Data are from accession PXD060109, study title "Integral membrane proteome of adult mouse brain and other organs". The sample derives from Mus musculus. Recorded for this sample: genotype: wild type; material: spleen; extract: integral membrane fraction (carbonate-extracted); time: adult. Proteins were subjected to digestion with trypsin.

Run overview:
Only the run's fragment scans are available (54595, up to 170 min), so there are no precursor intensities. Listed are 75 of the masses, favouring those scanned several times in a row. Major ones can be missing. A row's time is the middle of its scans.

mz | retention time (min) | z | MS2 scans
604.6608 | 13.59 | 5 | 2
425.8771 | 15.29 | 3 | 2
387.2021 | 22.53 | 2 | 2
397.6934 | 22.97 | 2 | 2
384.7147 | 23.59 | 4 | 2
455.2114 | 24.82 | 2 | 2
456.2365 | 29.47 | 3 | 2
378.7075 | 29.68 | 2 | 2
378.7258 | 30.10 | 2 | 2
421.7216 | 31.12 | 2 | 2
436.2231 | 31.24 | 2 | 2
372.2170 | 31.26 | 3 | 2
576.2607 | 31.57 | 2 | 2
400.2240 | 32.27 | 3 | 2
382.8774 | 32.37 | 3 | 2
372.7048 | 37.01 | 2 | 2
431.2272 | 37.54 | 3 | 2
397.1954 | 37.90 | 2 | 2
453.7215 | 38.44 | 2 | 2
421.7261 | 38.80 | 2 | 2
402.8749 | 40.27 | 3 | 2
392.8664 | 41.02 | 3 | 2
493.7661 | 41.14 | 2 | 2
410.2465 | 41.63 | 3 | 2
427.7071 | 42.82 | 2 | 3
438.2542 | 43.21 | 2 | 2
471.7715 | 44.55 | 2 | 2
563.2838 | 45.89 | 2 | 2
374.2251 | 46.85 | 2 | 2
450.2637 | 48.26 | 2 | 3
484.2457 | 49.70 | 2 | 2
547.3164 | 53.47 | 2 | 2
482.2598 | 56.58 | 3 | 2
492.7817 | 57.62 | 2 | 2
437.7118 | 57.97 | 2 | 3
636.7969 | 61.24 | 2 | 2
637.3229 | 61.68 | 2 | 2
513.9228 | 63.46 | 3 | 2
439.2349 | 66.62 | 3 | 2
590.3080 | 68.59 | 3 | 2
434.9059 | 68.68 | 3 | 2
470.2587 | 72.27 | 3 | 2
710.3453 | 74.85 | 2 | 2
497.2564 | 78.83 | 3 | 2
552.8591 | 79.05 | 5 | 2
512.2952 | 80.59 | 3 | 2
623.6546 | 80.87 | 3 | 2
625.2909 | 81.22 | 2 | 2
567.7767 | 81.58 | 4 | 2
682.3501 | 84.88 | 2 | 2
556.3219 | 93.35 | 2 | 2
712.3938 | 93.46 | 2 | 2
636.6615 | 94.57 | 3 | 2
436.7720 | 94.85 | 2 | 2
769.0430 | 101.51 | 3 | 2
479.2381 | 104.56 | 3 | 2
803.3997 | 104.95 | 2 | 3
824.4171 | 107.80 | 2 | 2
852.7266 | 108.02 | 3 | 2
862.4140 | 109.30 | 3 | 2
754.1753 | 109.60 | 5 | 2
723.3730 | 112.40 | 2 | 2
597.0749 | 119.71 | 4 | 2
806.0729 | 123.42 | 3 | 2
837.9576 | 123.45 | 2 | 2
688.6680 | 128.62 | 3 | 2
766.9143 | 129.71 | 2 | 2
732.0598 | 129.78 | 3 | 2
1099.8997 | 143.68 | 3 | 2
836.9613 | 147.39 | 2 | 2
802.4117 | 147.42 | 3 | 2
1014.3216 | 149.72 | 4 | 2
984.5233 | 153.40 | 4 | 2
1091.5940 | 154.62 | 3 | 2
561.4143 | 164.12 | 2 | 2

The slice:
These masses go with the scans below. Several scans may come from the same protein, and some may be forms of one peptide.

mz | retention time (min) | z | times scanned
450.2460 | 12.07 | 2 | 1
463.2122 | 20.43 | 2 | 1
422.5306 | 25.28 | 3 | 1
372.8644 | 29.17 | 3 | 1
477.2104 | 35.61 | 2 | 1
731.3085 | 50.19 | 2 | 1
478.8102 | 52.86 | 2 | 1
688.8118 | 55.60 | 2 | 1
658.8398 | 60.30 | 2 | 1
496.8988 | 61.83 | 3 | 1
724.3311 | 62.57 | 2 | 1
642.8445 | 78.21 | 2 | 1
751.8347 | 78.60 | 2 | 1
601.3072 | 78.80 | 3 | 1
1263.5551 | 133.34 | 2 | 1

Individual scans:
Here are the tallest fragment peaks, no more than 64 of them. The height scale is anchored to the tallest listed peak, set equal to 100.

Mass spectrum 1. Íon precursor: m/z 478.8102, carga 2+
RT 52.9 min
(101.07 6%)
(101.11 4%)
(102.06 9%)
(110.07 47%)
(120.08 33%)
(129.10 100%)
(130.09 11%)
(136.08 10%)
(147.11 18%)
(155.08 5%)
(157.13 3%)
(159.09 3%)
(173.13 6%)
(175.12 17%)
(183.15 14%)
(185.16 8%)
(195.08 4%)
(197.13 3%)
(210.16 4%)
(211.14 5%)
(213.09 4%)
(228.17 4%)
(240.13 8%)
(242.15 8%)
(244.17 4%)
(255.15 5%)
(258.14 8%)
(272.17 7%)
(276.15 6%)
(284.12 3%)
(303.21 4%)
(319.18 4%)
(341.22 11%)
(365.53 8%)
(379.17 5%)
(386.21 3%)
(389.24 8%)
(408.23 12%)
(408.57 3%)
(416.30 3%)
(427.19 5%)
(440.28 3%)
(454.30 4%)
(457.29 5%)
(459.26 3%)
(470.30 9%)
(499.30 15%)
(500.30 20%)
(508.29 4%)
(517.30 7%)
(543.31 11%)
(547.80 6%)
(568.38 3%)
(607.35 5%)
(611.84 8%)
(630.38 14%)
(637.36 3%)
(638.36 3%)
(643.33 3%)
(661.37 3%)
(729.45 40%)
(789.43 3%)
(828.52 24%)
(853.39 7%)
Rank 1: KVVLQLEK (99%)
From: Inositol polyphosphate-5-phosphatase A (Inpp5a, Q7TNC9)
Fragment matches:
(101.07 6%) <imm(Q)>
(101.11 4%) <a1>
(102.06 9%) <imm(E)>
(110.07 47%) <unknown>
(120.08 33%) <unknown>
(129.10 100%) <y1-H2O>
(130.09 11%) <y1-NH3>
(136.08 10%) <unknown>
(147.11 18%) <y1>
(155.08 5%) <unknown>
(157.13 3%) <unknown>
(159.09 3%) <unknown>
(173.13 6%) <unknown>
(175.12 17%) <unknown>
(183.15 14%) <unknown>
(185.16 8%) <unknown>
(195.08 4%) <unknown>
(197.13 3%) <unknown>
(210.16 4%) <b2-H2O>
(211.14 5%) <b2-NH3>
(213.09 4%) <unknown>
(228.17 4%) <b2>
(240.13 8%) <unknown>
(242.15 8%) <unknown>
(244.17 4%) <unknown>
(255.15 5%) <unknown>
(258.14 8%) <y2-H2O>
(272.17 7%) <unknown>
(276.15 6%) <y2>
(284.12 3%) <unknown>
(303.21 4%) <unknown>
(319.18 4%) <unknown>
(341.22 11%) <int(VLQ)>
(365.53 8%) <unknown>
(379.17 5%) <unknown>
(386.21 3%) <unknown>
(389.24 8%) <y3>
(408.23 12%) <unknown>
(408.57 3%) <unknown>
(416.30 3%) <unknown>
(427.19 5%) <unknown>
(440.28 3%) <unknown>
(454.30 4%) <int(VLQL)>
(457.29 5%) <unknown>
(459.26 3%) <unknown>
(470.30 9%) <unknown>
(499.30 15%) <unknown>
(500.30 20%) <unknown>
(508.29 4%) <unknown>
(517.30 7%) <y4>
(543.31 11%) <unknown>
(547.80 6%) <unknown>
(568.38 3%) <b5>
(607.35 5%) <unknown>
(611.84 8%) <unknown>
(630.38 14%) <y5>
(637.36 3%) <unknown>
(638.36 3%) <unknown>
(643.33 3%) <unknown>
(661.37 3%) <unknown>
(729.45 40%) <y6>
(789.43 3%) <unknown>
(828.52 24%) <y7>
(853.39 7%) <unknown>

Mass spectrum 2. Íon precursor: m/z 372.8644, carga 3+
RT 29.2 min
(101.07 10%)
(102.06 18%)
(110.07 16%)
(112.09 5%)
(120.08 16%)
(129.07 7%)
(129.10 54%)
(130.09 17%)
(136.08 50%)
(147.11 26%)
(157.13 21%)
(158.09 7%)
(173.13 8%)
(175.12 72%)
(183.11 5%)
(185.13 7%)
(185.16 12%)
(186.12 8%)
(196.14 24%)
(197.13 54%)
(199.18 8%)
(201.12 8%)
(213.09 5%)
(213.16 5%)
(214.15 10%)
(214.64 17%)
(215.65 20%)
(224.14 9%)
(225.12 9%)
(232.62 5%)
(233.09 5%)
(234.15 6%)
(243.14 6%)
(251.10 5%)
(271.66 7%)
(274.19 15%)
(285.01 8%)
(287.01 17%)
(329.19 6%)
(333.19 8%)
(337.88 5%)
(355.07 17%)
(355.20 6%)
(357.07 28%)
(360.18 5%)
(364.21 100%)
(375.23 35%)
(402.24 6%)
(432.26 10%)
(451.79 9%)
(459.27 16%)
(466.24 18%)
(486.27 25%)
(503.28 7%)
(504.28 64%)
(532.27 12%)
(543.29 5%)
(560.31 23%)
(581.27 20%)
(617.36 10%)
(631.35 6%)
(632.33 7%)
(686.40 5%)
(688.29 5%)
Rank 1: KENHLNFSK (55%)
From: Intersectin-2 (Itsn2, Q9Z0R6), if the peptide is right
Fragment matches:
(101.07 10%) <unknown>
(102.06 18%) <imm(E)>
(110.07 16%) <imm(H)>
(112.09 5%) <unknown>
(120.08 16%) <imm(F)>
(129.07 7%) <unknown>
(129.10 54%) <y1-H2O>
(130.09 17%) <y1-NH3>
(136.08 50%) <unknown>
(147.11 26%) <y1>
(157.13 21%) <unknown>
(158.09 7%) <unknown>
(173.13 8%) <unknown>
(175.12 72%) <unknown>
(183.11 5%) <unknown>
(185.13 7%) <unknown>
(185.16 12%) <unknown>
(186.12 8%) <unknown>
(196.14 24%) <unknown>
(197.13 54%) <unknown>
(199.18 8%) <unknown>
(201.12 8%) <unknown>
(213.09 5%) <unknown>
(213.16 5%) <unknown>
(214.15 10%) <unknown>
(214.64 17%) <unknown>
(215.65 20%) <unknown>
(224.14 9%) <unknown>
(225.12 9%) <unknown>
(232.62 5%) <unknown>
(233.09 5%) <unknown>
(234.15 6%) <y2>
(243.14 6%) <unknown>
(251.10 5%) <unknown>
(271.66 7%) <unknown>
(274.19 15%) <unknown>
(285.01 8%) <unknown>
(287.01 17%) <unknown>
(329.19 6%) <unknown>
(333.19 8%) <unknown>
(337.88 5%) <unknown>
(355.07 17%) <unknown>
(355.20 6%) <unknown>
(357.07 28%) <unknown>
(360.18 5%) <b6-NH3++>
(364.21 100%) <unknown>
(375.23 35%) <unknown>
(402.24 6%) <unknown>
(432.26 10%) <unknown>
(451.79 9%) <unknown>
(459.27 16%) <unknown>
(466.24 18%) <unknown>
(486.27 25%) <unknown>
(503.28 7%) <unknown>
(504.28 64%) <unknown>
(532.27 12%) <unknown>
(543.29 5%) <unknown>
(560.31 23%) <unknown>
(581.27 20%) <unknown>
(617.36 10%) <unknown>
(631.35 6%) <unknown>
(632.33 7%) <unknown>
(686.40 5%) <unknown>
(688.29 5%) <unknown>

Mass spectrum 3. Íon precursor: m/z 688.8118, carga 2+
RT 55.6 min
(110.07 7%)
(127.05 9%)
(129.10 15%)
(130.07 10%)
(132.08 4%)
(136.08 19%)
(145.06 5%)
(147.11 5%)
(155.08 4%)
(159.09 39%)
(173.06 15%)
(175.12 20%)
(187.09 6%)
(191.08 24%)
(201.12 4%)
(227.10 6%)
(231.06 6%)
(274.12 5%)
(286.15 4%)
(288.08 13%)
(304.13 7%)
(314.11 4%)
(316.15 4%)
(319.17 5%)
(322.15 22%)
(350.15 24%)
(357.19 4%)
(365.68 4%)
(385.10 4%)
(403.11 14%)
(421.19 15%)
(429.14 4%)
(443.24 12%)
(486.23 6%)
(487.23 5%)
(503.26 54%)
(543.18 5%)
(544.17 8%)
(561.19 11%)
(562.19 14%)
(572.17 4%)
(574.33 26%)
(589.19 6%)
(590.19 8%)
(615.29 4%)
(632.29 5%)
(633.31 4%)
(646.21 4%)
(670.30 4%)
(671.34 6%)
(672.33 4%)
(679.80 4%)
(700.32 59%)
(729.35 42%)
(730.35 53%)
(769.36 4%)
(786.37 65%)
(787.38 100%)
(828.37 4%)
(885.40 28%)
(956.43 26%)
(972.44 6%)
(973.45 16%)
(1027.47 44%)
Rank 1: YWAAGQPC[+57.0215]PGGGR (99%)
From: Bone marrow proteoglycan (Prg2, Q61878)
Fragment matches:
(110.07 7%) <unknown>
(127.05 9%) <unknown>
(129.10 15%) <unknown>
(130.07 10%) <unknown>
(132.08 4%) <unknown>
(136.08 19%) <imm(Y)>
(145.06 5%) <unknown>
(147.11 5%) <unknown>
(155.08 4%) <unknown>
(159.09 39%) <imm(W)>
(173.06 15%) <unknown>
(175.12 20%) <y1>
(187.09 6%) <unknown>
(191.08 24%) <unknown>
(201.12 4%) <unknown>
(227.10 6%) <unknown>
(231.06 6%) <unknown>
(274.12 5%) <unknown>
(286.15 4%) <unknown>
(288.08 13%) <unknown>
(304.13 7%) <unknown>
(314.11 4%) <unknown>
(316.15 4%) <unknown>
(319.17 5%) <unknown>
(322.15 22%) <a2>
(350.15 24%) <b2>
(357.19 4%) <unknown>
(365.68 4%) <unknown>
(385.10 4%) <unknown>
(403.11 14%) <unknown>
(421.19 15%) <b3>
(429.14 4%) <unknown>
(443.24 12%) <y5>
(486.23 6%) <unknown>
(487.23 5%) <unknown>
(503.26 54%) <unknown>
(543.18 5%) <unknown>
(544.17 8%) <unknown>
(561.19 11%) <unknown>
(562.19 14%) <unknown>
(572.17 4%) <unknown>
(574.33 26%) <unknown>
(589.19 6%) <unknown>
(590.19 8%) <unknown>
(615.29 4%) <unknown>
(632.29 5%) <unknown>
(633.31 4%) <unknown>
(646.21 4%) <unknown>
(670.30 4%) <unknown>
(671.34 6%) <unknown>
(672.33 4%) <unknown>
(679.80 4%) <precursor-H2O++>
(700.32 59%) <y7>
(729.35 42%) <unknown>
(730.35 53%) <unknown>
(769.36 4%) <unknown>
(786.37 65%) <unknown>
(787.38 100%) <unknown>
(828.37 4%) <y8>
(885.40 28%) <y9>
(956.43 26%) <y10>
(972.44 6%) <unknown>
(973.45 16%) <unknown>
(1027.47 44%) <y11>

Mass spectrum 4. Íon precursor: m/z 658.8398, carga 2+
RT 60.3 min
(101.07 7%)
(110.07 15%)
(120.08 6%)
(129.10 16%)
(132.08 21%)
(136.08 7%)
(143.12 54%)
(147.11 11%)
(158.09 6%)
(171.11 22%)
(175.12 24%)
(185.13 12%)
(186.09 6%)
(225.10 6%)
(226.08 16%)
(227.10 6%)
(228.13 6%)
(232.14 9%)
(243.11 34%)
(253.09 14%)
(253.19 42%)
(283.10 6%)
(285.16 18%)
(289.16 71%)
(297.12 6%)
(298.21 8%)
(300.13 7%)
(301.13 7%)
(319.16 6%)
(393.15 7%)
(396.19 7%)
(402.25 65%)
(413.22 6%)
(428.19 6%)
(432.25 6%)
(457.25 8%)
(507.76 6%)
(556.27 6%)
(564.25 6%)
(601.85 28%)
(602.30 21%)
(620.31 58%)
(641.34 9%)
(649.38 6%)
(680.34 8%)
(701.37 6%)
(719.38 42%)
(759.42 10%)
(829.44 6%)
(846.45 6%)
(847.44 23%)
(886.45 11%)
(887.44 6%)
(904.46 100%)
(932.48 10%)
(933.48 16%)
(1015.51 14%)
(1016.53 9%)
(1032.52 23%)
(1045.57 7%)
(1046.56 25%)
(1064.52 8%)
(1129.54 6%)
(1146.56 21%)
Rank 1: GINQGQVW[+31.9898]IGGR (90%)
From: Bone marrow proteoglycan (Prg2, Q61878)
Fragment matches:
(101.07 7%) <imm(Q)>
(110.07 15%) <unknown>
(120.08 6%) <unknown>
(129.10 16%) <unknown>
(132.08 21%) <unknown>
(136.08 7%) <unknown>
(143.12 54%) <a2>
(147.11 11%) <unknown>
(158.09 6%) <y1-NH3>
(171.11 22%) <b2>
(175.12 24%) <y1>
(185.13 12%) <unknown>
(186.09 6%) <int(QG)>
(225.10 6%) <unknown>
(226.08 16%) <unknown>
(227.10 6%) <unknown>
(228.13 6%) <int(IN)>
(232.14 9%) <y2>
(243.11 34%) <int(NQ)>
(253.09 14%) <unknown>
(253.19 42%) <unknown>
(283.10 6%) <unknown>
(285.16 18%) <b3>
(289.16 71%) <y3>
(297.12 6%) <unknown>
(298.21 8%) <unknown>
(300.13 7%) <int(NQG)>
(301.13 7%) <unknown>
(319.16 6%) <unknown>
(393.15 7%) <unknown>
(396.19 7%) <b4-NH3>
(402.25 65%) <y4>
(413.22 6%) <b4>
(428.19 6%) <int(NQGQ)>
(432.25 6%) <unknown>
(457.25 8%) <unknown>
(507.76 6%) <unknown>
(556.27 6%) <unknown>
(564.25 6%) <unknown>
(601.85 28%) <unknown>
(602.30 21%) <unknown>
(620.31 58%) <y5>
(641.34 9%) <unknown>
(649.38 6%) <unknown>
(680.34 8%) <b7-NH3>
(701.37 6%) <unknown>
(719.38 42%) <y6>
(759.42 10%) <unknown>
(829.44 6%) <unknown>
(846.45 6%) <unknown>
(847.44 23%) <y7>
(886.45 11%) <unknown>
(887.44 6%) <y8-NH3>
(904.46 100%) <y8>
(932.48 10%) <unknown>
(933.48 16%) <unknown>
(1015.51 14%) <unknown>
(1016.53 9%) <unknown>
(1032.52 23%) <y9>
(1045.57 7%) <unknown>
(1046.56 25%) <unknown>
(1064.52 8%) <unknown>
(1129.54 6%) <y10-NH3>
(1146.56 21%) <y10>

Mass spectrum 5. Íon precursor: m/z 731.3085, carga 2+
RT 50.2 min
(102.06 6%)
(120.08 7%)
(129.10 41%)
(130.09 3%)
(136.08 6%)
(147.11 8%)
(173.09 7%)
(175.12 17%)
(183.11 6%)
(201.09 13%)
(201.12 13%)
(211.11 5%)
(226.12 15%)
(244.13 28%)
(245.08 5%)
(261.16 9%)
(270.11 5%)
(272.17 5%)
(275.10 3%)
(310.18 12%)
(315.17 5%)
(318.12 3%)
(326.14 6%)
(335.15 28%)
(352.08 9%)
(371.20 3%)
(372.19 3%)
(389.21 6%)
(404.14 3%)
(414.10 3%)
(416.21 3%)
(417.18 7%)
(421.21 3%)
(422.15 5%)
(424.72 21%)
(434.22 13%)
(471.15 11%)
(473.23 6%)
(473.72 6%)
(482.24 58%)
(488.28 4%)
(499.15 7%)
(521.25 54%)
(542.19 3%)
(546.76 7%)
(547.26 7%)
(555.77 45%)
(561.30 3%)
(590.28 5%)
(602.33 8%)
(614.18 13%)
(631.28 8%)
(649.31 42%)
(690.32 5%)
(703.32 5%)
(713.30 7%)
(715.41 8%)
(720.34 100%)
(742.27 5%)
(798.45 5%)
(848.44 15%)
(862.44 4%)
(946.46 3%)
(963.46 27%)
Rank 1: AEC[+47.9847]FDKAQSVC[+57.0215]R (90%)
From: Bone marrow proteoglycan (Prg2, Q61878)
Fragment matches:
(102.06 6%) <imm(E)>
(120.08 7%) <imm(F)>
(129.10 41%) <unknown>
(130.09 3%) <unknown>
(136.08 6%) <unknown>
(147.11 8%) <unknown>
(173.09 7%) <a2>
(175.12 17%) <y1>
(183.11 6%) <unknown>
(201.09 13%) <b2>
(201.12 13%) <unknown>
(211.11 5%) <unknown>
(226.12 15%) <unknown>
(244.13 28%) <int(DK)>
(245.08 5%) <unknown>
(261.16 9%) <unknown>
(270.11 5%) <unknown>
(272.17 5%) <unknown>
(275.10 3%) <unknown>
(310.18 12%) <unknown>
(315.17 5%) <int(DKA)>
(318.12 3%) <y2-NH3>
(326.14 6%) <unknown>
(335.15 28%) <y2>
(352.08 9%) <b3>
(371.20 3%) <unknown>
(372.19 3%) <unknown>
(389.21 6%) <unknown>
(404.14 3%) <unknown>
(414.10 3%) <int(C[+47.9847]FD)>
(416.21 3%) <y7-NH3++>
(417.18 7%) <unknown>
(421.21 3%) <unknown>
(422.15 5%) <unknown>
(424.72 21%) <y7++>
(434.22 13%) <y3>
(471.15 11%) <a4>
(473.23 6%) <y8-H2O++>
(473.72 6%) <y8-NH3++>
(482.24 58%) <y8++>
(488.28 4%) <unknown>
(499.15 7%) <b4>
(521.25 54%) <y4>
(542.19 3%) <int(C[+47.9847]FDK)>
(546.76 7%) <y9-H2O++>
(547.26 7%) <y9-NH3++>
(555.77 45%) <y9++>
(561.30 3%) <unknown>
(590.28 5%) <unknown>
(602.33 8%) <unknown>
(614.18 13%) <b5>
(631.28 8%) <unknown>
(649.31 42%) <y5>
(690.32 5%) <unknown>
(703.32 5%) <y6-NH3>
(713.30 7%) <unknown>
(715.41 8%) <unknown>
(720.34 100%) <y6>
(742.27 5%) <b6>
(798.45 5%) <unknown>
(848.44 15%) <y7>
(862.44 4%) <unknown>
(946.46 3%) <unknown>
(963.46 27%) <y8>

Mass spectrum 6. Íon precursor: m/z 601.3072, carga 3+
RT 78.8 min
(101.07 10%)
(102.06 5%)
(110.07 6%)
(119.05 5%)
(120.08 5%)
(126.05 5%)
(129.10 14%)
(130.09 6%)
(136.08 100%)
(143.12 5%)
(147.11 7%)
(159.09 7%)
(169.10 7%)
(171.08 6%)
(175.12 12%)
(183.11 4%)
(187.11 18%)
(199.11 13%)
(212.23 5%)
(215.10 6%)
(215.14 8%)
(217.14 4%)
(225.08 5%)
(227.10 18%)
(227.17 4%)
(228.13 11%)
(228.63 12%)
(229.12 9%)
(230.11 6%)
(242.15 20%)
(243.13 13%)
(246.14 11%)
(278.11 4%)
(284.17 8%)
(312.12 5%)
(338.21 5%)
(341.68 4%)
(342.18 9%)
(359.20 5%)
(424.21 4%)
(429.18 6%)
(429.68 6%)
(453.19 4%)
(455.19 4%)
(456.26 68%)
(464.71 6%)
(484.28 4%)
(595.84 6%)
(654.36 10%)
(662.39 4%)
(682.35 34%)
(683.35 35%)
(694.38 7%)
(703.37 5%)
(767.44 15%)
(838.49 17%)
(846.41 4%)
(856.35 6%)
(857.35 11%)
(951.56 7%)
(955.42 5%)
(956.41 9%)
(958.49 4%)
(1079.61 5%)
Rank 1: ESYNTQQLALEQLHK (95%)
From: Intersectin-2 (Itsn2, Q9Z0R6)
Fragment matches:
(101.07 10%) <imm(Q)>
(102.06 5%) <a1>
(110.07 6%) <imm(H)>
(119.05 5%) <unknown>
(120.08 5%) <unknown>
(126.05 5%) <unknown>
(129.10 14%) <y1-H2O>
(130.09 6%) <y1-NH3>
(136.08 100%) <imm(Y)>
(143.12 5%) <unknown>
(147.11 7%) <y1>
(159.09 7%) <unknown>
(169.10 7%) <unknown>
(171.08 6%) <unknown>
(175.12 12%) <unknown>
(183.11 4%) <unknown>
(187.11 18%) <unknown>
(199.11 13%) <unknown>
(212.23 5%) <unknown>
(215.10 6%) <unknown>
(215.14 8%) <unknown>
(217.14 4%) <unknown>
(225.08 5%) <unknown>
(227.10 18%) <unknown>
(227.17 4%) <unknown>
(228.13 11%) <unknown>
(228.63 12%) <unknown>
(229.12 9%) <unknown>
(230.11 6%) <unknown>
(242.15 20%) <unknown>
(243.13 13%) <unknown>
(246.14 11%) <unknown>
(278.11 4%) <unknown>
(284.17 8%) <y2>
(312.12 5%) <unknown>
(338.21 5%) <unknown>
(341.68 4%) <unknown>
(342.18 9%) <unknown>
(359.20 5%) <unknown>
(424.21 4%) <unknown>
(429.18 6%) <unknown>
(429.68 6%) <unknown>
(453.19 4%) <unknown>
(455.19 4%) <unknown>
(456.26 68%) <unknown>
(464.71 6%) <unknown>
(484.28 4%) <unknown>
(595.84 6%) <y10-NH3++>
(654.36 10%) <y5>
(662.39 4%) <unknown>
(682.35 34%) <unknown>
(683.35 35%) <unknown>
(694.38 7%) <unknown>
(703.37 5%) <y12-NH3++>
(767.44 15%) <y6>
(838.49 17%) <y7>
(846.41 4%) <unknown>
(856.35 6%) <unknown>
(857.35 11%) <unknown>
(951.56 7%) <y8>
(955.42 5%) <unknown>
(956.41 9%) <unknown>
(958.49 4%) <unknown>
(1079.61 5%) <y9>

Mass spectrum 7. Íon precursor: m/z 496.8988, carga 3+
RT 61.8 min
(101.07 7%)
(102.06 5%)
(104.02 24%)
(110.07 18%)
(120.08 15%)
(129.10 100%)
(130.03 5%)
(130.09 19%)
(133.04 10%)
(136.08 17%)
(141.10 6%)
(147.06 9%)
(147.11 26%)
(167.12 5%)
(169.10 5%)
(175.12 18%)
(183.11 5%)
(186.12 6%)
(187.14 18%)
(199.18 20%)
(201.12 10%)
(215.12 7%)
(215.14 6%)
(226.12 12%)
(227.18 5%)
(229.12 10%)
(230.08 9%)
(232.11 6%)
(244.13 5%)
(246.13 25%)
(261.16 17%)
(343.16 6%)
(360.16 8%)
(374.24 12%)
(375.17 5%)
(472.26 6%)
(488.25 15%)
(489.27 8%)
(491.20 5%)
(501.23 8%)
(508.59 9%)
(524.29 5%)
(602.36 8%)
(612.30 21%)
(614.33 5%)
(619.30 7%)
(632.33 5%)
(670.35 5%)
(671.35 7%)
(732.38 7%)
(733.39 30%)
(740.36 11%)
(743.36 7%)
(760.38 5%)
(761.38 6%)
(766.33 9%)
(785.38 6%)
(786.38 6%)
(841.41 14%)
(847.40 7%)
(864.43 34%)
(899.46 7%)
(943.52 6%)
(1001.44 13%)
Rank 1: C[+71.0371]VTLC[+57.0215]TQGGHWR (70%)
From: Bone marrow proteoglycan (Prg2, Q61878), if the peptide is right
Fragment matches:
(101.07 7%) <imm(Q)>
(102.06 5%) <unknown>
(104.02 24%) <unknown>
(110.07 18%) <imm(H)>
(120.08 15%) <unknown>
(129.10 100%) <unknown>
(130.03 5%) <unknown>
(130.09 19%) <unknown>
(133.04 10%) <imm(C(cam))>
(136.08 17%) <unknown>
(141.10 6%) <unknown>
(147.06 9%) <a1>
(147.11 26%) <unknown>
(167.12 5%) <unknown>
(169.10 5%) <unknown>
(175.12 18%) <y1>
(183.11 5%) <unknown>
(186.12 6%) <unknown>
(187.14 18%) <unknown>
(199.18 20%) <unknown>
(201.12 10%) <unknown>
(215.12 7%) <unknown>
(215.14 6%) <unknown>
(226.12 12%) <unknown>
(227.18 5%) <unknown>
(229.12 10%) <unknown>
(230.08 9%) <unknown>
(232.11 6%) <unknown>
(244.13 5%) <unknown>
(246.13 25%) <a2>
(261.16 17%) <unknown>
(343.16 6%) <unknown>
(360.16 8%) <unknown>
(374.24 12%) <unknown>
(375.17 5%) <b3>
(472.26 6%) <unknown>
(488.25 15%) <b4>
(489.27 8%) <unknown>
(491.20 5%) <unknown>
(501.23 8%) <y8++>
(508.59 9%) <unknown>
(524.29 5%) <unknown>
(602.36 8%) <unknown>
(612.30 21%) <y5>
(614.33 5%) <unknown>
(619.30 7%) <unknown>
(632.33 5%) <unknown>
(670.35 5%) <unknown>
(671.35 7%) <unknown>
(732.38 7%) <unknown>
(733.39 30%) <unknown>
(740.36 11%) <y6>
(743.36 7%) <unknown>
(760.38 5%) <unknown>
(761.38 6%) <unknown>
(766.33 9%) <unknown>
(785.38 6%) <unknown>
(786.38 6%) <unknown>
(841.41 14%) <y7>
(847.40 7%) <unknown>
(864.43 34%) <unknown>
(899.46 7%) <unknown>
(943.52 6%) <unknown>
(1001.44 13%) <y8>

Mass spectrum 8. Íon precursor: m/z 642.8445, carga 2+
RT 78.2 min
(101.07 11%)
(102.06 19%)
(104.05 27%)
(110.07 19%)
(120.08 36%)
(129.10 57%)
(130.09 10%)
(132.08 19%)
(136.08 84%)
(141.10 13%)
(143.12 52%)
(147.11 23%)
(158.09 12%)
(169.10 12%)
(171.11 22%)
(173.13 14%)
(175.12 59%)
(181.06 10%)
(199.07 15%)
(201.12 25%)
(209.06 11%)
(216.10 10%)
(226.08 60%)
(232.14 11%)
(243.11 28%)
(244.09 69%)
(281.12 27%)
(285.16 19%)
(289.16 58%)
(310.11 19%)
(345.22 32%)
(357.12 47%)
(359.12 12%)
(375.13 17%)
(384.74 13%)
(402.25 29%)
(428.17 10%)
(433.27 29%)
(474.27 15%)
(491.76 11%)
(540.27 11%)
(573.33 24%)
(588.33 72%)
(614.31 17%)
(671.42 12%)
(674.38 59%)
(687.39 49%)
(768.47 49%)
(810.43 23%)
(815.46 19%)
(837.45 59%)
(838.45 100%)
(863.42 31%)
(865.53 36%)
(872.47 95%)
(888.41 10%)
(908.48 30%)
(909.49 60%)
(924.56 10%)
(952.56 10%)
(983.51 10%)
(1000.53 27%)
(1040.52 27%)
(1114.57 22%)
Relative to scan 4, the neutral mass is about 31.99 Da lighter. Shared peaks include that scan's b2, b3, y1, y2, y3 and y4. Shifted by that mass: that scan's y5 to 588.33, y6 to 687.39, y7 to 815.46, y8 to 872.47, y9 to 1000.53.
Rank 1: GINQGQVWIGGR (99%)
From: Bone marrow proteoglycan (Prg2, Q61878)
Fragment matches:
(101.07 11%) <imm(Q)>
(102.06 19%) <unknown>
(104.05 27%) <unknown>
(110.07 19%) <unknown>
(120.08 36%) <unknown>
(129.10 57%) <unknown>
(130.09 10%) <unknown>
(132.08 19%) <unknown>
(136.08 84%) <unknown>
(141.10 13%) <unknown>
(143.12 52%) <a2>
(147.11 23%) <unknown>
(158.09 12%) <y1-NH3>
(169.10 12%) <unknown>
(171.11 22%) <b2>
(173.13 14%) <unknown>
(175.12 59%) <y1>
(181.06 10%) <unknown>
(199.07 15%) <unknown>
(201.12 25%) <unknown>
(209.06 11%) <unknown>
(216.10 10%) <unknown>
(226.08 60%) <unknown>
(232.14 11%) <y2>
(243.11 28%) <unknown>
(244.09 69%) <unknown>
(281.12 27%) <unknown>
(285.16 19%) <b3>
(289.16 58%) <y3>
(310.11 19%) <unknown>
(345.22 32%) <unknown>
(357.12 47%) <unknown>
(359.12 12%) <unknown>
(375.13 17%) <unknown>
(384.74 13%) <unknown>
(402.25 29%) <y4>
(428.17 10%) <unknown>
(433.27 29%) <unknown>
(474.27 15%) <unknown>
(491.76 11%) <unknown>
(540.27 11%) <unknown>
(573.33 24%) <unknown>
(588.33 72%) <y5>
(614.31 17%) <unknown>
(671.42 12%) <unknown>
(674.38 59%) <unknown>
(687.39 49%) <y6>
(768.47 49%) <unknown>
(810.43 23%) <unknown>
(815.46 19%) <y7>
(837.45 59%) <unknown>
(838.45 100%) <unknown>
(863.42 31%) <unknown>
(865.53 36%) <unknown>
(872.47 95%) <y8>
(888.41 10%) <unknown>
(908.48 30%) <unknown>
(909.49 60%) <unknown>
(924.56 10%) <unknown>
(952.56 10%) <unknown>
(983.51 10%) <y9-NH3>
(1000.53 27%) <y9>
(1040.52 27%) <unknown>
(1114.57 22%) <y10>
Apparently also in the isolation window: ENMAYTVEGIR/2 at m/z 641.81, with b2 244.09, y3 345.22, b3 375.13, y4 474.27, y5 573.33, y6 674.38, y7 837.45, y8 908.48

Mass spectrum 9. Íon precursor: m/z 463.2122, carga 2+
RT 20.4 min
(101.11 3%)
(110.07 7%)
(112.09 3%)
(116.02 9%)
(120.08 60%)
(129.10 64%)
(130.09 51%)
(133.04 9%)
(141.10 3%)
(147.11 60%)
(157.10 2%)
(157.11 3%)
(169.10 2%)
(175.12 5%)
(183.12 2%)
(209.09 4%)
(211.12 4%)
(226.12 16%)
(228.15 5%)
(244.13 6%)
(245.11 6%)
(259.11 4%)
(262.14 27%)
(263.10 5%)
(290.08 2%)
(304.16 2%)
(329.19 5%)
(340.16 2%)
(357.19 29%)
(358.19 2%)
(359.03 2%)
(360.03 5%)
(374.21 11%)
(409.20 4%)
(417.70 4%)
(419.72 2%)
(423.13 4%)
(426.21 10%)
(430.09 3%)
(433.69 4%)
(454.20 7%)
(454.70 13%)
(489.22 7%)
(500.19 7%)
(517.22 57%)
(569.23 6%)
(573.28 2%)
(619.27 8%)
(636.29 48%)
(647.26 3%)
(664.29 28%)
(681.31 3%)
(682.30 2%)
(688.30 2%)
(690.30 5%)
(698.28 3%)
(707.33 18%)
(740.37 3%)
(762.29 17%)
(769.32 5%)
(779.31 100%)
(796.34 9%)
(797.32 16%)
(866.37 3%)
Rank 1: RAEC[+57.0215]FDK (99%)
From: Bone marrow proteoglycan (Prg2, Q61878)
Fragment matches:
(101.11 3%) <imm(K)>
(110.07 7%) <unknown>
(112.09 3%) <imm(R-NH3)>
(116.02 9%) <unknown>
(120.08 60%) <imm(F)>
(129.10 64%) <y1-H2O>
(130.09 51%) <y1-NH3>
(133.04 9%) <imm(C(cam))>
(141.10 3%) <unknown>
(147.11 60%) <y1>
(157.10 2%) <unknown>
(157.11 3%) <unknown>
(169.10 2%) <unknown>
(175.12 5%) <unknown>
(183.12 2%) <unknown>
(209.09 4%) <unknown>
(211.12 4%) <b2-NH3>
(226.12 16%) <unknown>
(228.15 5%) <b2>
(244.13 6%) <y2-H2O>
(245.11 6%) <y2-NH3>
(259.11 4%) <b4++>
(262.14 27%) <y2>
(263.10 5%) <int(FD)>
(290.08 2%) <unknown>
(304.16 2%) <unknown>
(329.19 5%) <a3>
(340.16 2%) <b3-NH3>
(357.19 29%) <b3>
(358.19 2%) <unknown>
(359.03 2%) <unknown>
(360.03 5%) <unknown>
(374.21 11%) <unknown>
(409.20 4%) <y3>
(417.70 4%) <unknown>
(419.72 2%) <unknown>
(423.13 4%) <int(C[+57.0215]FD)>
(426.21 10%) <unknown>
(430.09 3%) <unknown>
(433.69 4%) <unknown>
(454.20 7%) <precursor-H2O++>
(454.70 13%) <precursor-NH3++>
(489.22 7%) <a4>
(500.19 7%) <b4-NH3>
(517.22 57%) <b4>
(569.23 6%) <y4>
(573.28 2%) <unknown>
(619.27 8%) <unknown>
(636.29 48%) <a5>
(647.26 3%) <b5-NH3>
(664.29 28%) <b5>
(681.31 3%) <unknown>
(682.30 2%) <unknown>
(688.30 2%) <unknown>
(690.30 5%) <unknown>
(698.28 3%) <y5>
(707.33 18%) <unknown>
(740.37 3%) <unknown>
(762.29 17%) <b6-NH3>
(769.32 5%) <y6>
(779.31 100%) <b6>
(796.34 9%) <unknown>
(797.32 16%) <unknown>
(866.37 3%) <unknown>

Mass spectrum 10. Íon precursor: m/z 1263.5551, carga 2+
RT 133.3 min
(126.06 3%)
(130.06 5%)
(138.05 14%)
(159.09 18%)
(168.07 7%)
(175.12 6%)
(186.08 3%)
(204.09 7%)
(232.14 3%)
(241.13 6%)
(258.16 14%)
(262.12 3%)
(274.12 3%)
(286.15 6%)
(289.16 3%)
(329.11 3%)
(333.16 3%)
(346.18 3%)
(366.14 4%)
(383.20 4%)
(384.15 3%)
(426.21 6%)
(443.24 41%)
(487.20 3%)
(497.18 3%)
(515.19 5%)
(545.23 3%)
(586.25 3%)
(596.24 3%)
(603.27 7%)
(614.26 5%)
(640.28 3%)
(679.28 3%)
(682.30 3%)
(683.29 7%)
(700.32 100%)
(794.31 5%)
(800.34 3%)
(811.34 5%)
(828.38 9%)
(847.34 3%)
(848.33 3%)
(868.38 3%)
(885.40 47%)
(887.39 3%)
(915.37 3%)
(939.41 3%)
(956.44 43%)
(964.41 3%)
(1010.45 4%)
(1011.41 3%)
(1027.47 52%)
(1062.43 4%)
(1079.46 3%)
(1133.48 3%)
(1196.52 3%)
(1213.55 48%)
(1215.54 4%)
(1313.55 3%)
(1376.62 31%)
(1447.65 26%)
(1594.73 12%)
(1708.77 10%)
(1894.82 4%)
Against scan 3, this peptide measures about 1149.49 Da heavier. Shared peaks include scan 3's y1, y5, y7, y8, y9, y10 and y11.
Rank 1: WVDGSSWNFAYWAAGQPC[+57.0215]PGGGR (99%)
From: Bone marrow proteoglycan (Prg2, Q61878)
Fragment matches:
(126.06 3%) <unknown>
(130.06 5%) <unknown>
(138.05 14%) <unknown>
(159.09 18%) <imm(W)>
(168.07 7%) <unknown>
(175.12 6%) <y1>
(186.08 3%) <unknown>
(204.09 7%) <unknown>
(232.14 3%) <y2>
(241.13 6%) <unknown>
(258.16 14%) <a2>
(262.12 3%) <int(NF)>
(274.12 3%) <int(SW)>
(286.15 6%) <b2>
(289.16 3%) <y3>
(329.11 3%) <unknown>
(333.16 3%) <int(NFA)>
(346.18 3%) <y4>
(366.14 4%) <unknown>
(383.20 4%) <unknown>
(384.15 3%) <unknown>
(426.21 6%) <y5-NH3>
(443.24 41%) <y5>
(487.20 3%) <unknown>
(497.18 3%) <unknown>
(515.19 5%) <unknown>
(545.23 3%) <b5>
(586.25 3%) <unknown>
(596.24 3%) <unknown>
(603.27 7%) <y6>
(614.26 5%) <b6-H2O>
(640.28 3%) <unknown>
(679.28 3%) <unknown>
(682.30 3%) <unknown>
(683.29 7%) <y7-NH3>
(700.32 100%) <y7>
(794.31 5%) <unknown>
(800.34 3%) <b7-H2O>
(811.34 5%) <unknown>
(828.38 9%) <y8>
(847.34 3%) <unknown>
(848.33 3%) <unknown>
(868.38 3%) <y9-NH3>
(885.40 47%) <y9>
(887.39 3%) <unknown>
(915.37 3%) <unknown>
(939.41 3%) <y10-NH3>
(956.44 43%) <y10>
(964.41 3%) <unknown>
(1010.45 4%) <y11-NH3>
(1011.41 3%) <unknown>
(1027.47 52%) <y11>
(1062.43 4%) <b9-NH3>
(1079.46 3%) <b9>
(1133.48 3%) <b10-NH3>
(1196.52 3%) <y12-NH3>
(1213.55 48%) <y12>
(1215.54 4%) <unknown>
(1313.55 3%) <b11>
(1376.62 31%) <y13>
(1447.65 26%) <y14>
(1594.73 12%) <y15>
(1708.77 10%) <y16>
(1894.82 4%) <unknown>

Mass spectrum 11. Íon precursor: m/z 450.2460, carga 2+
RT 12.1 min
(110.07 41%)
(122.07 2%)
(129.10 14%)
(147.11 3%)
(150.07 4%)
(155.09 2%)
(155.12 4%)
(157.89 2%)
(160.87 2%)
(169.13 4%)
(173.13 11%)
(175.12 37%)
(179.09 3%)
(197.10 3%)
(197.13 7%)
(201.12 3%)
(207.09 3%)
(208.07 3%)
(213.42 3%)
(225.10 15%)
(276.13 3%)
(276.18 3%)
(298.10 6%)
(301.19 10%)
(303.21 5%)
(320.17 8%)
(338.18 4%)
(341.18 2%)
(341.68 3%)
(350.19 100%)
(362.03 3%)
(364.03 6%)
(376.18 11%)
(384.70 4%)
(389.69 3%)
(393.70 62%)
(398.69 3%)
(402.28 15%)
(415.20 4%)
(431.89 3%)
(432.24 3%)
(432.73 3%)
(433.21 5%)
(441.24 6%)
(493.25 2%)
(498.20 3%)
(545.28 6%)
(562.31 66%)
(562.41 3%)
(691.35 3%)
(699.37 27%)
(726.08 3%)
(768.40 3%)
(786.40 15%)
Rank 1: LSHC[+57.0215]VKR (99%)
From: Bone marrow proteoglycan (Prg2, Q61878)
Fragment matches:
(110.07 41%) <imm(H)>
(122.07 2%) <unknown>
(129.10 14%) <unknown>
(147.11 3%) <unknown>
(150.07 4%) <unknown>
(155.09 2%) <unknown>
(155.12 4%) <unknown>
(157.89 2%) <unknown>
(160.87 2%) <unknown>
(169.13 4%) <unknown>
(173.13 11%) <a2>
(175.12 37%) <y1>
(179.09 3%) <unknown>
(197.10 3%) <int(SH-CO)>
(197.13 7%) <unknown>
(201.12 3%) <b2>
(207.09 3%) <int(SH-H2O)>
(208.07 3%) <unknown>
(213.42 3%) <unknown>
(225.10 15%) <int(SH)>
(276.13 3%) <unknown>
(276.18 3%) <unknown>
(298.10 6%) <int(HC[+57.0215])>
(301.19 10%) <unknown>
(303.21 5%) <y2>
(320.17 8%) <b3-H2O>
(338.18 4%) <b3>
(341.18 2%) <unknown>
(341.68 3%) <y5-NH3++>
(350.19 100%) <y5++>
(362.03 3%) <unknown>
(364.03 6%) <unknown>
(376.18 11%) <unknown>
(384.70 4%) <y6-H2O++>
(389.69 3%) <unknown>
(393.70 62%) <y6++>
(398.69 3%) <unknown>
(402.28 15%) <y3>
(415.20 4%) <unknown>
(431.89 3%) <unknown>
(432.24 3%) <unknown>
(432.73 3%) <unknown>
(433.21 5%) <unknown>
(441.24 6%) <precursor-H2O++>
(493.25 2%) <unknown>
(498.20 3%) <unknown>
(545.28 6%) <y4-NH3>
(562.31 66%) <y4>
(562.41 3%) <unknown>
(691.35 3%) <unknown>
(699.37 27%) <y5>
(726.08 3%) <unknown>
(768.40 3%) <unknown>
(786.40 15%) <y6>

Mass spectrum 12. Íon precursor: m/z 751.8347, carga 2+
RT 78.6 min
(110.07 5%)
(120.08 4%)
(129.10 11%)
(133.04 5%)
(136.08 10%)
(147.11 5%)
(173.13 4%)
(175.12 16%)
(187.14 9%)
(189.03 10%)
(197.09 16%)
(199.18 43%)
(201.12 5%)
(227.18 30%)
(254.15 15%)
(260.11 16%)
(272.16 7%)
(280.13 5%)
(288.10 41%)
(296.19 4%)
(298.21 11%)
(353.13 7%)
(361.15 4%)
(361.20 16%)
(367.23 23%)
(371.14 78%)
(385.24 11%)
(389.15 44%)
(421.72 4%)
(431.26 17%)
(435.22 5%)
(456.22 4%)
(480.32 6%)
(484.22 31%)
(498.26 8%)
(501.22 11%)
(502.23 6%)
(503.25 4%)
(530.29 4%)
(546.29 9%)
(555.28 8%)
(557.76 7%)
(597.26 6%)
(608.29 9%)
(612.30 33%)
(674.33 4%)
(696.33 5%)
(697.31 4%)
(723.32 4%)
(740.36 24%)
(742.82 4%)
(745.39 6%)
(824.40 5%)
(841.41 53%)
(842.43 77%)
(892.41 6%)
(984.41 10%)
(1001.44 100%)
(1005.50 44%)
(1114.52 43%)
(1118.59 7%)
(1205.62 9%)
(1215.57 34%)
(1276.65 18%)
Rank 1: [+27.9949]-C[+57.0215]VTLC[+57.0215]TQGGHWR (90%)
From: Bone marrow proteoglycan (Prg2, Q61878)
Fragment matches:
(110.07 5%) <imm(H)>
(120.08 4%) <unknown>
(129.10 11%) <unknown>
(133.04 5%) <imm(C(cam))>
(136.08 10%) <unknown>
(147.11 5%) <unknown>
(173.13 4%) <int(VT-CO)>
(175.12 16%) <y1>
(187.14 9%) <unknown>
(189.03 10%) <b1>
(197.09 16%) <unknown>
(199.18 43%) <unknown>
(201.12 5%) <int(VT)>
(227.18 30%) <unknown>
(254.15 15%) <unknown>
(260.11 16%) <a2>
(272.16 7%) <unknown>
(280.13 5%) <unknown>
(288.10 41%) <b2>
(296.19 4%) <unknown>
(298.21 11%) <unknown>
(353.13 7%) <unknown>
(361.15 4%) <unknown>
(361.20 16%) <y2>
(367.23 23%) <unknown>
(371.14 78%) <b3-H2O>
(385.24 11%) <unknown>
(389.15 44%) <b3>
(421.72 4%) <unknown>
(431.26 17%) <unknown>
(435.22 5%) <unknown>
(456.22 4%) <unknown>
(480.32 6%) <unknown>
(484.22 31%) <b4-H2O>
(498.26 8%) <y3>
(501.22 11%) <y8++>
(502.23 6%) <b4>
(503.25 4%) <unknown>
(530.29 4%) <unknown>
(546.29 9%) <unknown>
(555.28 8%) <y4>
(557.76 7%) <y9++>
(597.26 6%) <unknown>
(608.29 9%) <y10++>
(612.30 33%) <y5>
(674.33 4%) <unknown>
(696.33 5%) <unknown>
(697.31 4%) <unknown>
(723.32 4%) <unknown>
(740.36 24%) <y6>
(742.82 4%) <unknown>
(745.39 6%) <unknown>
(824.40 5%) <unknown>
(841.41 53%) <y7>
(842.43 77%) <unknown>
(892.41 6%) <unknown>
(984.41 10%) <y8-NH3>
(1001.44 100%) <y8>
(1005.50 44%) <unknown>
(1114.52 43%) <y9>
(1118.59 7%) <unknown>
(1205.62 9%) <unknown>
(1215.57 34%) <y10>
(1276.65 18%) <unknown>

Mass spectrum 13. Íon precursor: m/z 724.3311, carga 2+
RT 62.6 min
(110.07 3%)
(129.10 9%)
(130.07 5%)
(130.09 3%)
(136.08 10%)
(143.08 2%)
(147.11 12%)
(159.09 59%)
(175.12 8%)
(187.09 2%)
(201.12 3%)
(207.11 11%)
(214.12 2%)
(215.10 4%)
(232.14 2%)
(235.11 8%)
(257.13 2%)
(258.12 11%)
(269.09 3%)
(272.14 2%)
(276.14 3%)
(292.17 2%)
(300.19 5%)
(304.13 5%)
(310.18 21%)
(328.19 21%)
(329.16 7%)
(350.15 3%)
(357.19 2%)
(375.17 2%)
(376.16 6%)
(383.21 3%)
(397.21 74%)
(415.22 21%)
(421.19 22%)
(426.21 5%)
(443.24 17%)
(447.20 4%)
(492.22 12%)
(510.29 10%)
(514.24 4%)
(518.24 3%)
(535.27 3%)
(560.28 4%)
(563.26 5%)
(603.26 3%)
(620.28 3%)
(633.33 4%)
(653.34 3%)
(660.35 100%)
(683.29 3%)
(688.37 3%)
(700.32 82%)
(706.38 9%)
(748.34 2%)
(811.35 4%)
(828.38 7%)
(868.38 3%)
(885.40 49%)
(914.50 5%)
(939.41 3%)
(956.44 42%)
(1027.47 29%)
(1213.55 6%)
Compared with scan 3, this peptide measures about 71.04 Da heavier. Recurring here: scan 3's y1, y5, y7, y8, y9, y10 and y11. Moved by the same mass: that scan's b2 to 421.19 (b3 here), b3 to 492.22 (b4 here).
Rank 1: AYWAAGQPC[+57.0215]PGGGR (99%)
From: Bone marrow proteoglycan (Prg2, Q61878)
Fragment matches:
(110.07 3%) <unknown>
(129.10 9%) <unknown>
(130.07 5%) <unknown>
(130.09 3%) <unknown>
(136.08 10%) <imm(Y)>
(143.08 2%) <int(AA)>
(147.11 12%) <unknown>
(159.09 59%) <imm(W)>
(175.12 8%) <y1>
(187.09 2%) <unknown>
(201.12 3%) <unknown>
(207.11 11%) <a2>
(214.12 2%) <unknown>
(215.10 4%) <unknown>
(232.14 2%) <y2>
(235.11 8%) <b2>
(257.13 2%) <int(AGQ)>
(258.12 11%) <int(WA)>
(269.09 3%) <unknown>
(272.14 2%) <y3-NH3>
(276.14 3%) <unknown>
(292.17 2%) <unknown>
(300.19 5%) <unknown>
(304.13 5%) <unknown>
(310.18 21%) <unknown>
(328.19 21%) <unknown>
(329.16 7%) <y4-NH3>
(350.15 3%) <int(YW)>
(357.19 2%) <unknown>
(375.17 2%) <unknown>
(376.16 6%) <unknown>
(383.21 3%) <unknown>
(397.21 74%) <unknown>
(415.22 21%) <unknown>
(421.19 22%) <b3>
(426.21 5%) <y5-NH3>
(443.24 17%) <y5>
(447.20 4%) <unknown>
(492.22 12%) <b4>
(510.29 10%) <unknown>
(514.24 4%) <y11++>
(518.24 3%) <unknown>
(535.27 3%) <a5>
(560.28 4%) <unknown>
(563.26 5%) <b5>
(603.26 3%) <y6>
(620.28 3%) <b6>
(633.33 4%) <unknown>
(653.34 3%) <unknown>
(660.35 100%) <unknown>
(683.29 3%) <y7-NH3>
(688.37 3%) <unknown>
(700.32 82%) <y7>
(706.38 9%) <unknown>
(748.34 2%) <b7>
(811.35 4%) <y8-NH3>
(828.38 7%) <y8>
(868.38 3%) <y9-NH3>
(885.40 49%) <y9>
(914.50 5%) <unknown>
(939.41 3%) <y10-NH3>
(956.44 42%) <y10>
(1027.47 29%) <y11>
(1213.55 6%) <y12>

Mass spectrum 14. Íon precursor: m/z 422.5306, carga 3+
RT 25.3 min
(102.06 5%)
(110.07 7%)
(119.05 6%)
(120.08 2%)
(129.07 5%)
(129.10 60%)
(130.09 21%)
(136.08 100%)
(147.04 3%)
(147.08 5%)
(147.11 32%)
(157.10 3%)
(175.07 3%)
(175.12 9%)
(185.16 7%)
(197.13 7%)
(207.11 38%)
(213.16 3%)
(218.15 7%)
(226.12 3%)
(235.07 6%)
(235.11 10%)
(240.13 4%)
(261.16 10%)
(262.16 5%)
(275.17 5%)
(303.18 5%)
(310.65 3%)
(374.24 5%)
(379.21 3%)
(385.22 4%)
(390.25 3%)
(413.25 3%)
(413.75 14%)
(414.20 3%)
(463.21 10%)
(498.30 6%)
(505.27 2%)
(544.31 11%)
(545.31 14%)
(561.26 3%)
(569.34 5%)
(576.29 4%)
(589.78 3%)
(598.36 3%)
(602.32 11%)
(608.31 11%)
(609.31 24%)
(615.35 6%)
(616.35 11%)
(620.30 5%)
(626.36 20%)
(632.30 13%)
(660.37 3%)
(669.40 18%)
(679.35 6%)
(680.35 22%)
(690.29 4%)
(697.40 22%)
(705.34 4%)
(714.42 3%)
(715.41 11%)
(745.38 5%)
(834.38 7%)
Rank 1: SSEKEELC[+57.0215]QR (90%)
From: Intersectin-2 (Itsn2, Q9Z0R6)
Fragment matches:
(102.06 5%) <imm(E)>
(110.07 7%) <unknown>
(119.05 6%) <unknown>
(120.08 2%) <unknown>
(129.07 5%) <unknown>
(129.10 60%) <unknown>
(130.09 21%) <unknown>
(136.08 100%) <unknown>
(147.04 3%) <unknown>
(147.08 5%) <a2>
(147.11 32%) <unknown>
(157.10 3%) <unknown>
(175.07 3%) <b2>
(175.12 9%) <y1>
(185.16 7%) <unknown>
(197.13 7%) <unknown>
(207.11 38%) <unknown>
(213.16 3%) <unknown>
(218.15 7%) <unknown>
(226.12 3%) <unknown>
(235.07 6%) <unknown>
(235.11 10%) <unknown>
(240.13 4%) <unknown>
(261.16 10%) <unknown>
(262.16 5%) <unknown>
(275.17 5%) <unknown>
(303.18 5%) <y2>
(310.65 3%) <unknown>
(374.24 5%) <unknown>
(379.21 3%) <unknown>
(385.22 4%) <unknown>
(390.25 3%) <unknown>
(413.25 3%) <unknown>
(413.75 14%) <unknown>
(414.20 3%) <b4-H2O>
(463.21 10%) <y3>
(498.30 6%) <unknown>
(505.27 2%) <unknown>
(544.31 11%) <unknown>
(545.31 14%) <unknown>
(561.26 3%) <b5>
(569.34 5%) <unknown>
(576.29 4%) <y4>
(589.78 3%) <y9++>
(598.36 3%) <unknown>
(602.32 11%) <unknown>
(608.31 11%) <unknown>
(609.31 24%) <unknown>
(615.35 6%) <unknown>
(616.35 11%) <unknown>
(620.30 5%) <unknown>
(626.36 20%) <unknown>
(632.30 13%) <unknown>
(660.37 3%) <unknown>
(669.40 18%) <unknown>
(679.35 6%) <unknown>
(680.35 22%) <unknown>
(690.29 4%) <b6>
(697.40 22%) <unknown>
(705.34 4%) <y5>
(714.42 3%) <unknown>
(715.41 11%) <unknown>
(745.38 5%) <unknown>
(834.38 7%) <y6>

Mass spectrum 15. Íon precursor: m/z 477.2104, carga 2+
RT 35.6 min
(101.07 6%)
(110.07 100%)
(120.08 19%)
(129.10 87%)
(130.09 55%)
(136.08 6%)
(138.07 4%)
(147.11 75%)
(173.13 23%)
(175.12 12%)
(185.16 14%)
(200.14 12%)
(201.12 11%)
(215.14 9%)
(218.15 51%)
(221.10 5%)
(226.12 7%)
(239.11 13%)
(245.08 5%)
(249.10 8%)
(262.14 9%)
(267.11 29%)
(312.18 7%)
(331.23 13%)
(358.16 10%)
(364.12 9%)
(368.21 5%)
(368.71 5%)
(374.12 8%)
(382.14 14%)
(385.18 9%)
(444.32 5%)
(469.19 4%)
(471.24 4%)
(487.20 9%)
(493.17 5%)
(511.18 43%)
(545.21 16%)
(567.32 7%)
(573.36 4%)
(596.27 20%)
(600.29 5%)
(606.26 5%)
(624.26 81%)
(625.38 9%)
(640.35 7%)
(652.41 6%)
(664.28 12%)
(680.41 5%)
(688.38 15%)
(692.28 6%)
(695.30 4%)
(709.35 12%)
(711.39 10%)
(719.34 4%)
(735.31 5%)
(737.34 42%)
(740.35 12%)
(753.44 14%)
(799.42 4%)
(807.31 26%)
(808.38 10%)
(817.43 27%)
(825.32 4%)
Compared with scan 9, this peptide measures about 28.00 Da heavier. Shared peaks include that scan's y1 and y2. Shifted by that mass: scan 9's b3 to 385.18, b4 to 545.21, b5 to 692.28, b6 to 807.31.
Rank 1: [+27.9949]-RAEC[+57.0215]FDK (80%)
From: Bone marrow proteoglycan (Prg2, Q61878), if the peptide is right
Fragment matches:
(101.07 6%) <unknown>
(110.07 100%) <unknown>
(120.08 19%) <imm(F)>
(129.10 87%) <y1-H2O>
(130.09 55%) <y1-NH3>
(136.08 6%) <unknown>
(138.07 4%) <unknown>
(147.11 75%) <y1>
(173.13 23%) <unknown>
(175.12 12%) <unknown>
(185.16 14%) <unknown>
(200.14 12%) <unknown>
(201.12 11%) <unknown>
(215.14 9%) <unknown>
(218.15 51%) <unknown>
(221.10 5%) <unknown>
(226.12 7%) <unknown>
(239.11 13%) <b2-NH3>
(245.08 5%) <unknown>
(249.10 8%) <unknown>
(262.14 9%) <y2>
(267.11 29%) <unknown>
(312.18 7%) <unknown>
(331.23 13%) <unknown>
(358.16 10%) <unknown>
(364.12 9%) <unknown>
(368.21 5%) <unknown>
(368.71 5%) <unknown>
(374.12 8%) <unknown>
(382.14 14%) <unknown>
(385.18 9%) <b3>
(444.32 5%) <unknown>
(469.19 4%) <unknown>
(471.24 4%) <unknown>
(487.20 9%) <unknown>
(493.17 5%) <unknown>
(511.18 43%) <unknown>
(545.21 16%) <b4>
(567.32 7%) <unknown>
(573.36 4%) <unknown>
(596.27 20%) <unknown>
(600.29 5%) <unknown>
(606.26 5%) <unknown>
(624.26 81%) <unknown>
(625.38 9%) <unknown>
(640.35 7%) <unknown>
(652.41 6%) <unknown>
(664.28 12%) <a5>
(680.41 5%) <unknown>
(688.38 15%) <unknown>
(692.28 6%) <b5>
(695.30 4%) <unknown>
(709.35 12%) <unknown>
(711.39 10%) <unknown>
(719.34 4%) <unknown>
(735.31 5%) <unknown>
(737.34 42%) <unknown>
(740.35 12%) <unknown>
(753.44 14%) <unknown>
(799.42 4%) <unknown>
(807.31 26%) <b6>
(808.38 10%) <unknown>
(817.43 27%) <unknown>
(825.32 4%) <unknown>

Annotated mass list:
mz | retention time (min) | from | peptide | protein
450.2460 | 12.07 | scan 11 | LSHC[+57.0215]VKR | Prg2
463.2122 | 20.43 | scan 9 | RAEC[+57.0215]FDK | Prg2
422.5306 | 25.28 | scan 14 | SSEKEELC[+57.0215]QR | Itsn2
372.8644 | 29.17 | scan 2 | KENHLNFSK (uncertain) | Itsn2, if the peptide is right
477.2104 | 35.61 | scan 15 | [+27.9949]-RAEC[+57.0215]FDK (uncertain) | Prg2, if the peptide is right
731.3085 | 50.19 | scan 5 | AEC[+47.9847]FDKAQSVC[+57.0215]R | Prg2
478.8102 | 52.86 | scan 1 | KVVLQLEK | Inpp5a
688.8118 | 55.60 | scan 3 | YWAAGQPC[+57.0215]PGGGR | Prg2
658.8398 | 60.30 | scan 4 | GINQGQVW[+31.9898]IGGR | Prg2
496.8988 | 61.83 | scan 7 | C[+71.0371]VTLC[+57.0215]TQGGHWR (uncertain) | Prg2, if the peptide is right
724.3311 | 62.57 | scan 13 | AYWAAGQPC[+57.0215]PGGGR | Prg2
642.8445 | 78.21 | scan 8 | GINQGQVWIGGR | Prg2
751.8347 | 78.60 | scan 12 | [+27.9949]-C[+57.0215]VTLC[+57.0215]TQGGHWR | Prg2
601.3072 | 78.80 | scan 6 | ESYNTQQLALEQLHK | Itsn2
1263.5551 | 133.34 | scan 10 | WVDGSSWNFAYWAAGQPC[+57.0215]PGGGR | Prg2

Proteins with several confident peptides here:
- Scans 3, 4, 5, 8, 9, 10, 11, 12 and 13: 8 peptides of Bone marrow proteoglycan (Prg2, Q61878). These scans cover residues 115-127, 152-163 and 175-216 of its 223 residues. Scans 7 and 15 may belong here too.
- Scans 6 and 14: 2 peptides of Intersectin-2 (Itsn2, Q9Z0R6). These scans cover residues 586-595 and 626-640 of its 1659 residues. Scan 2 may belong here too.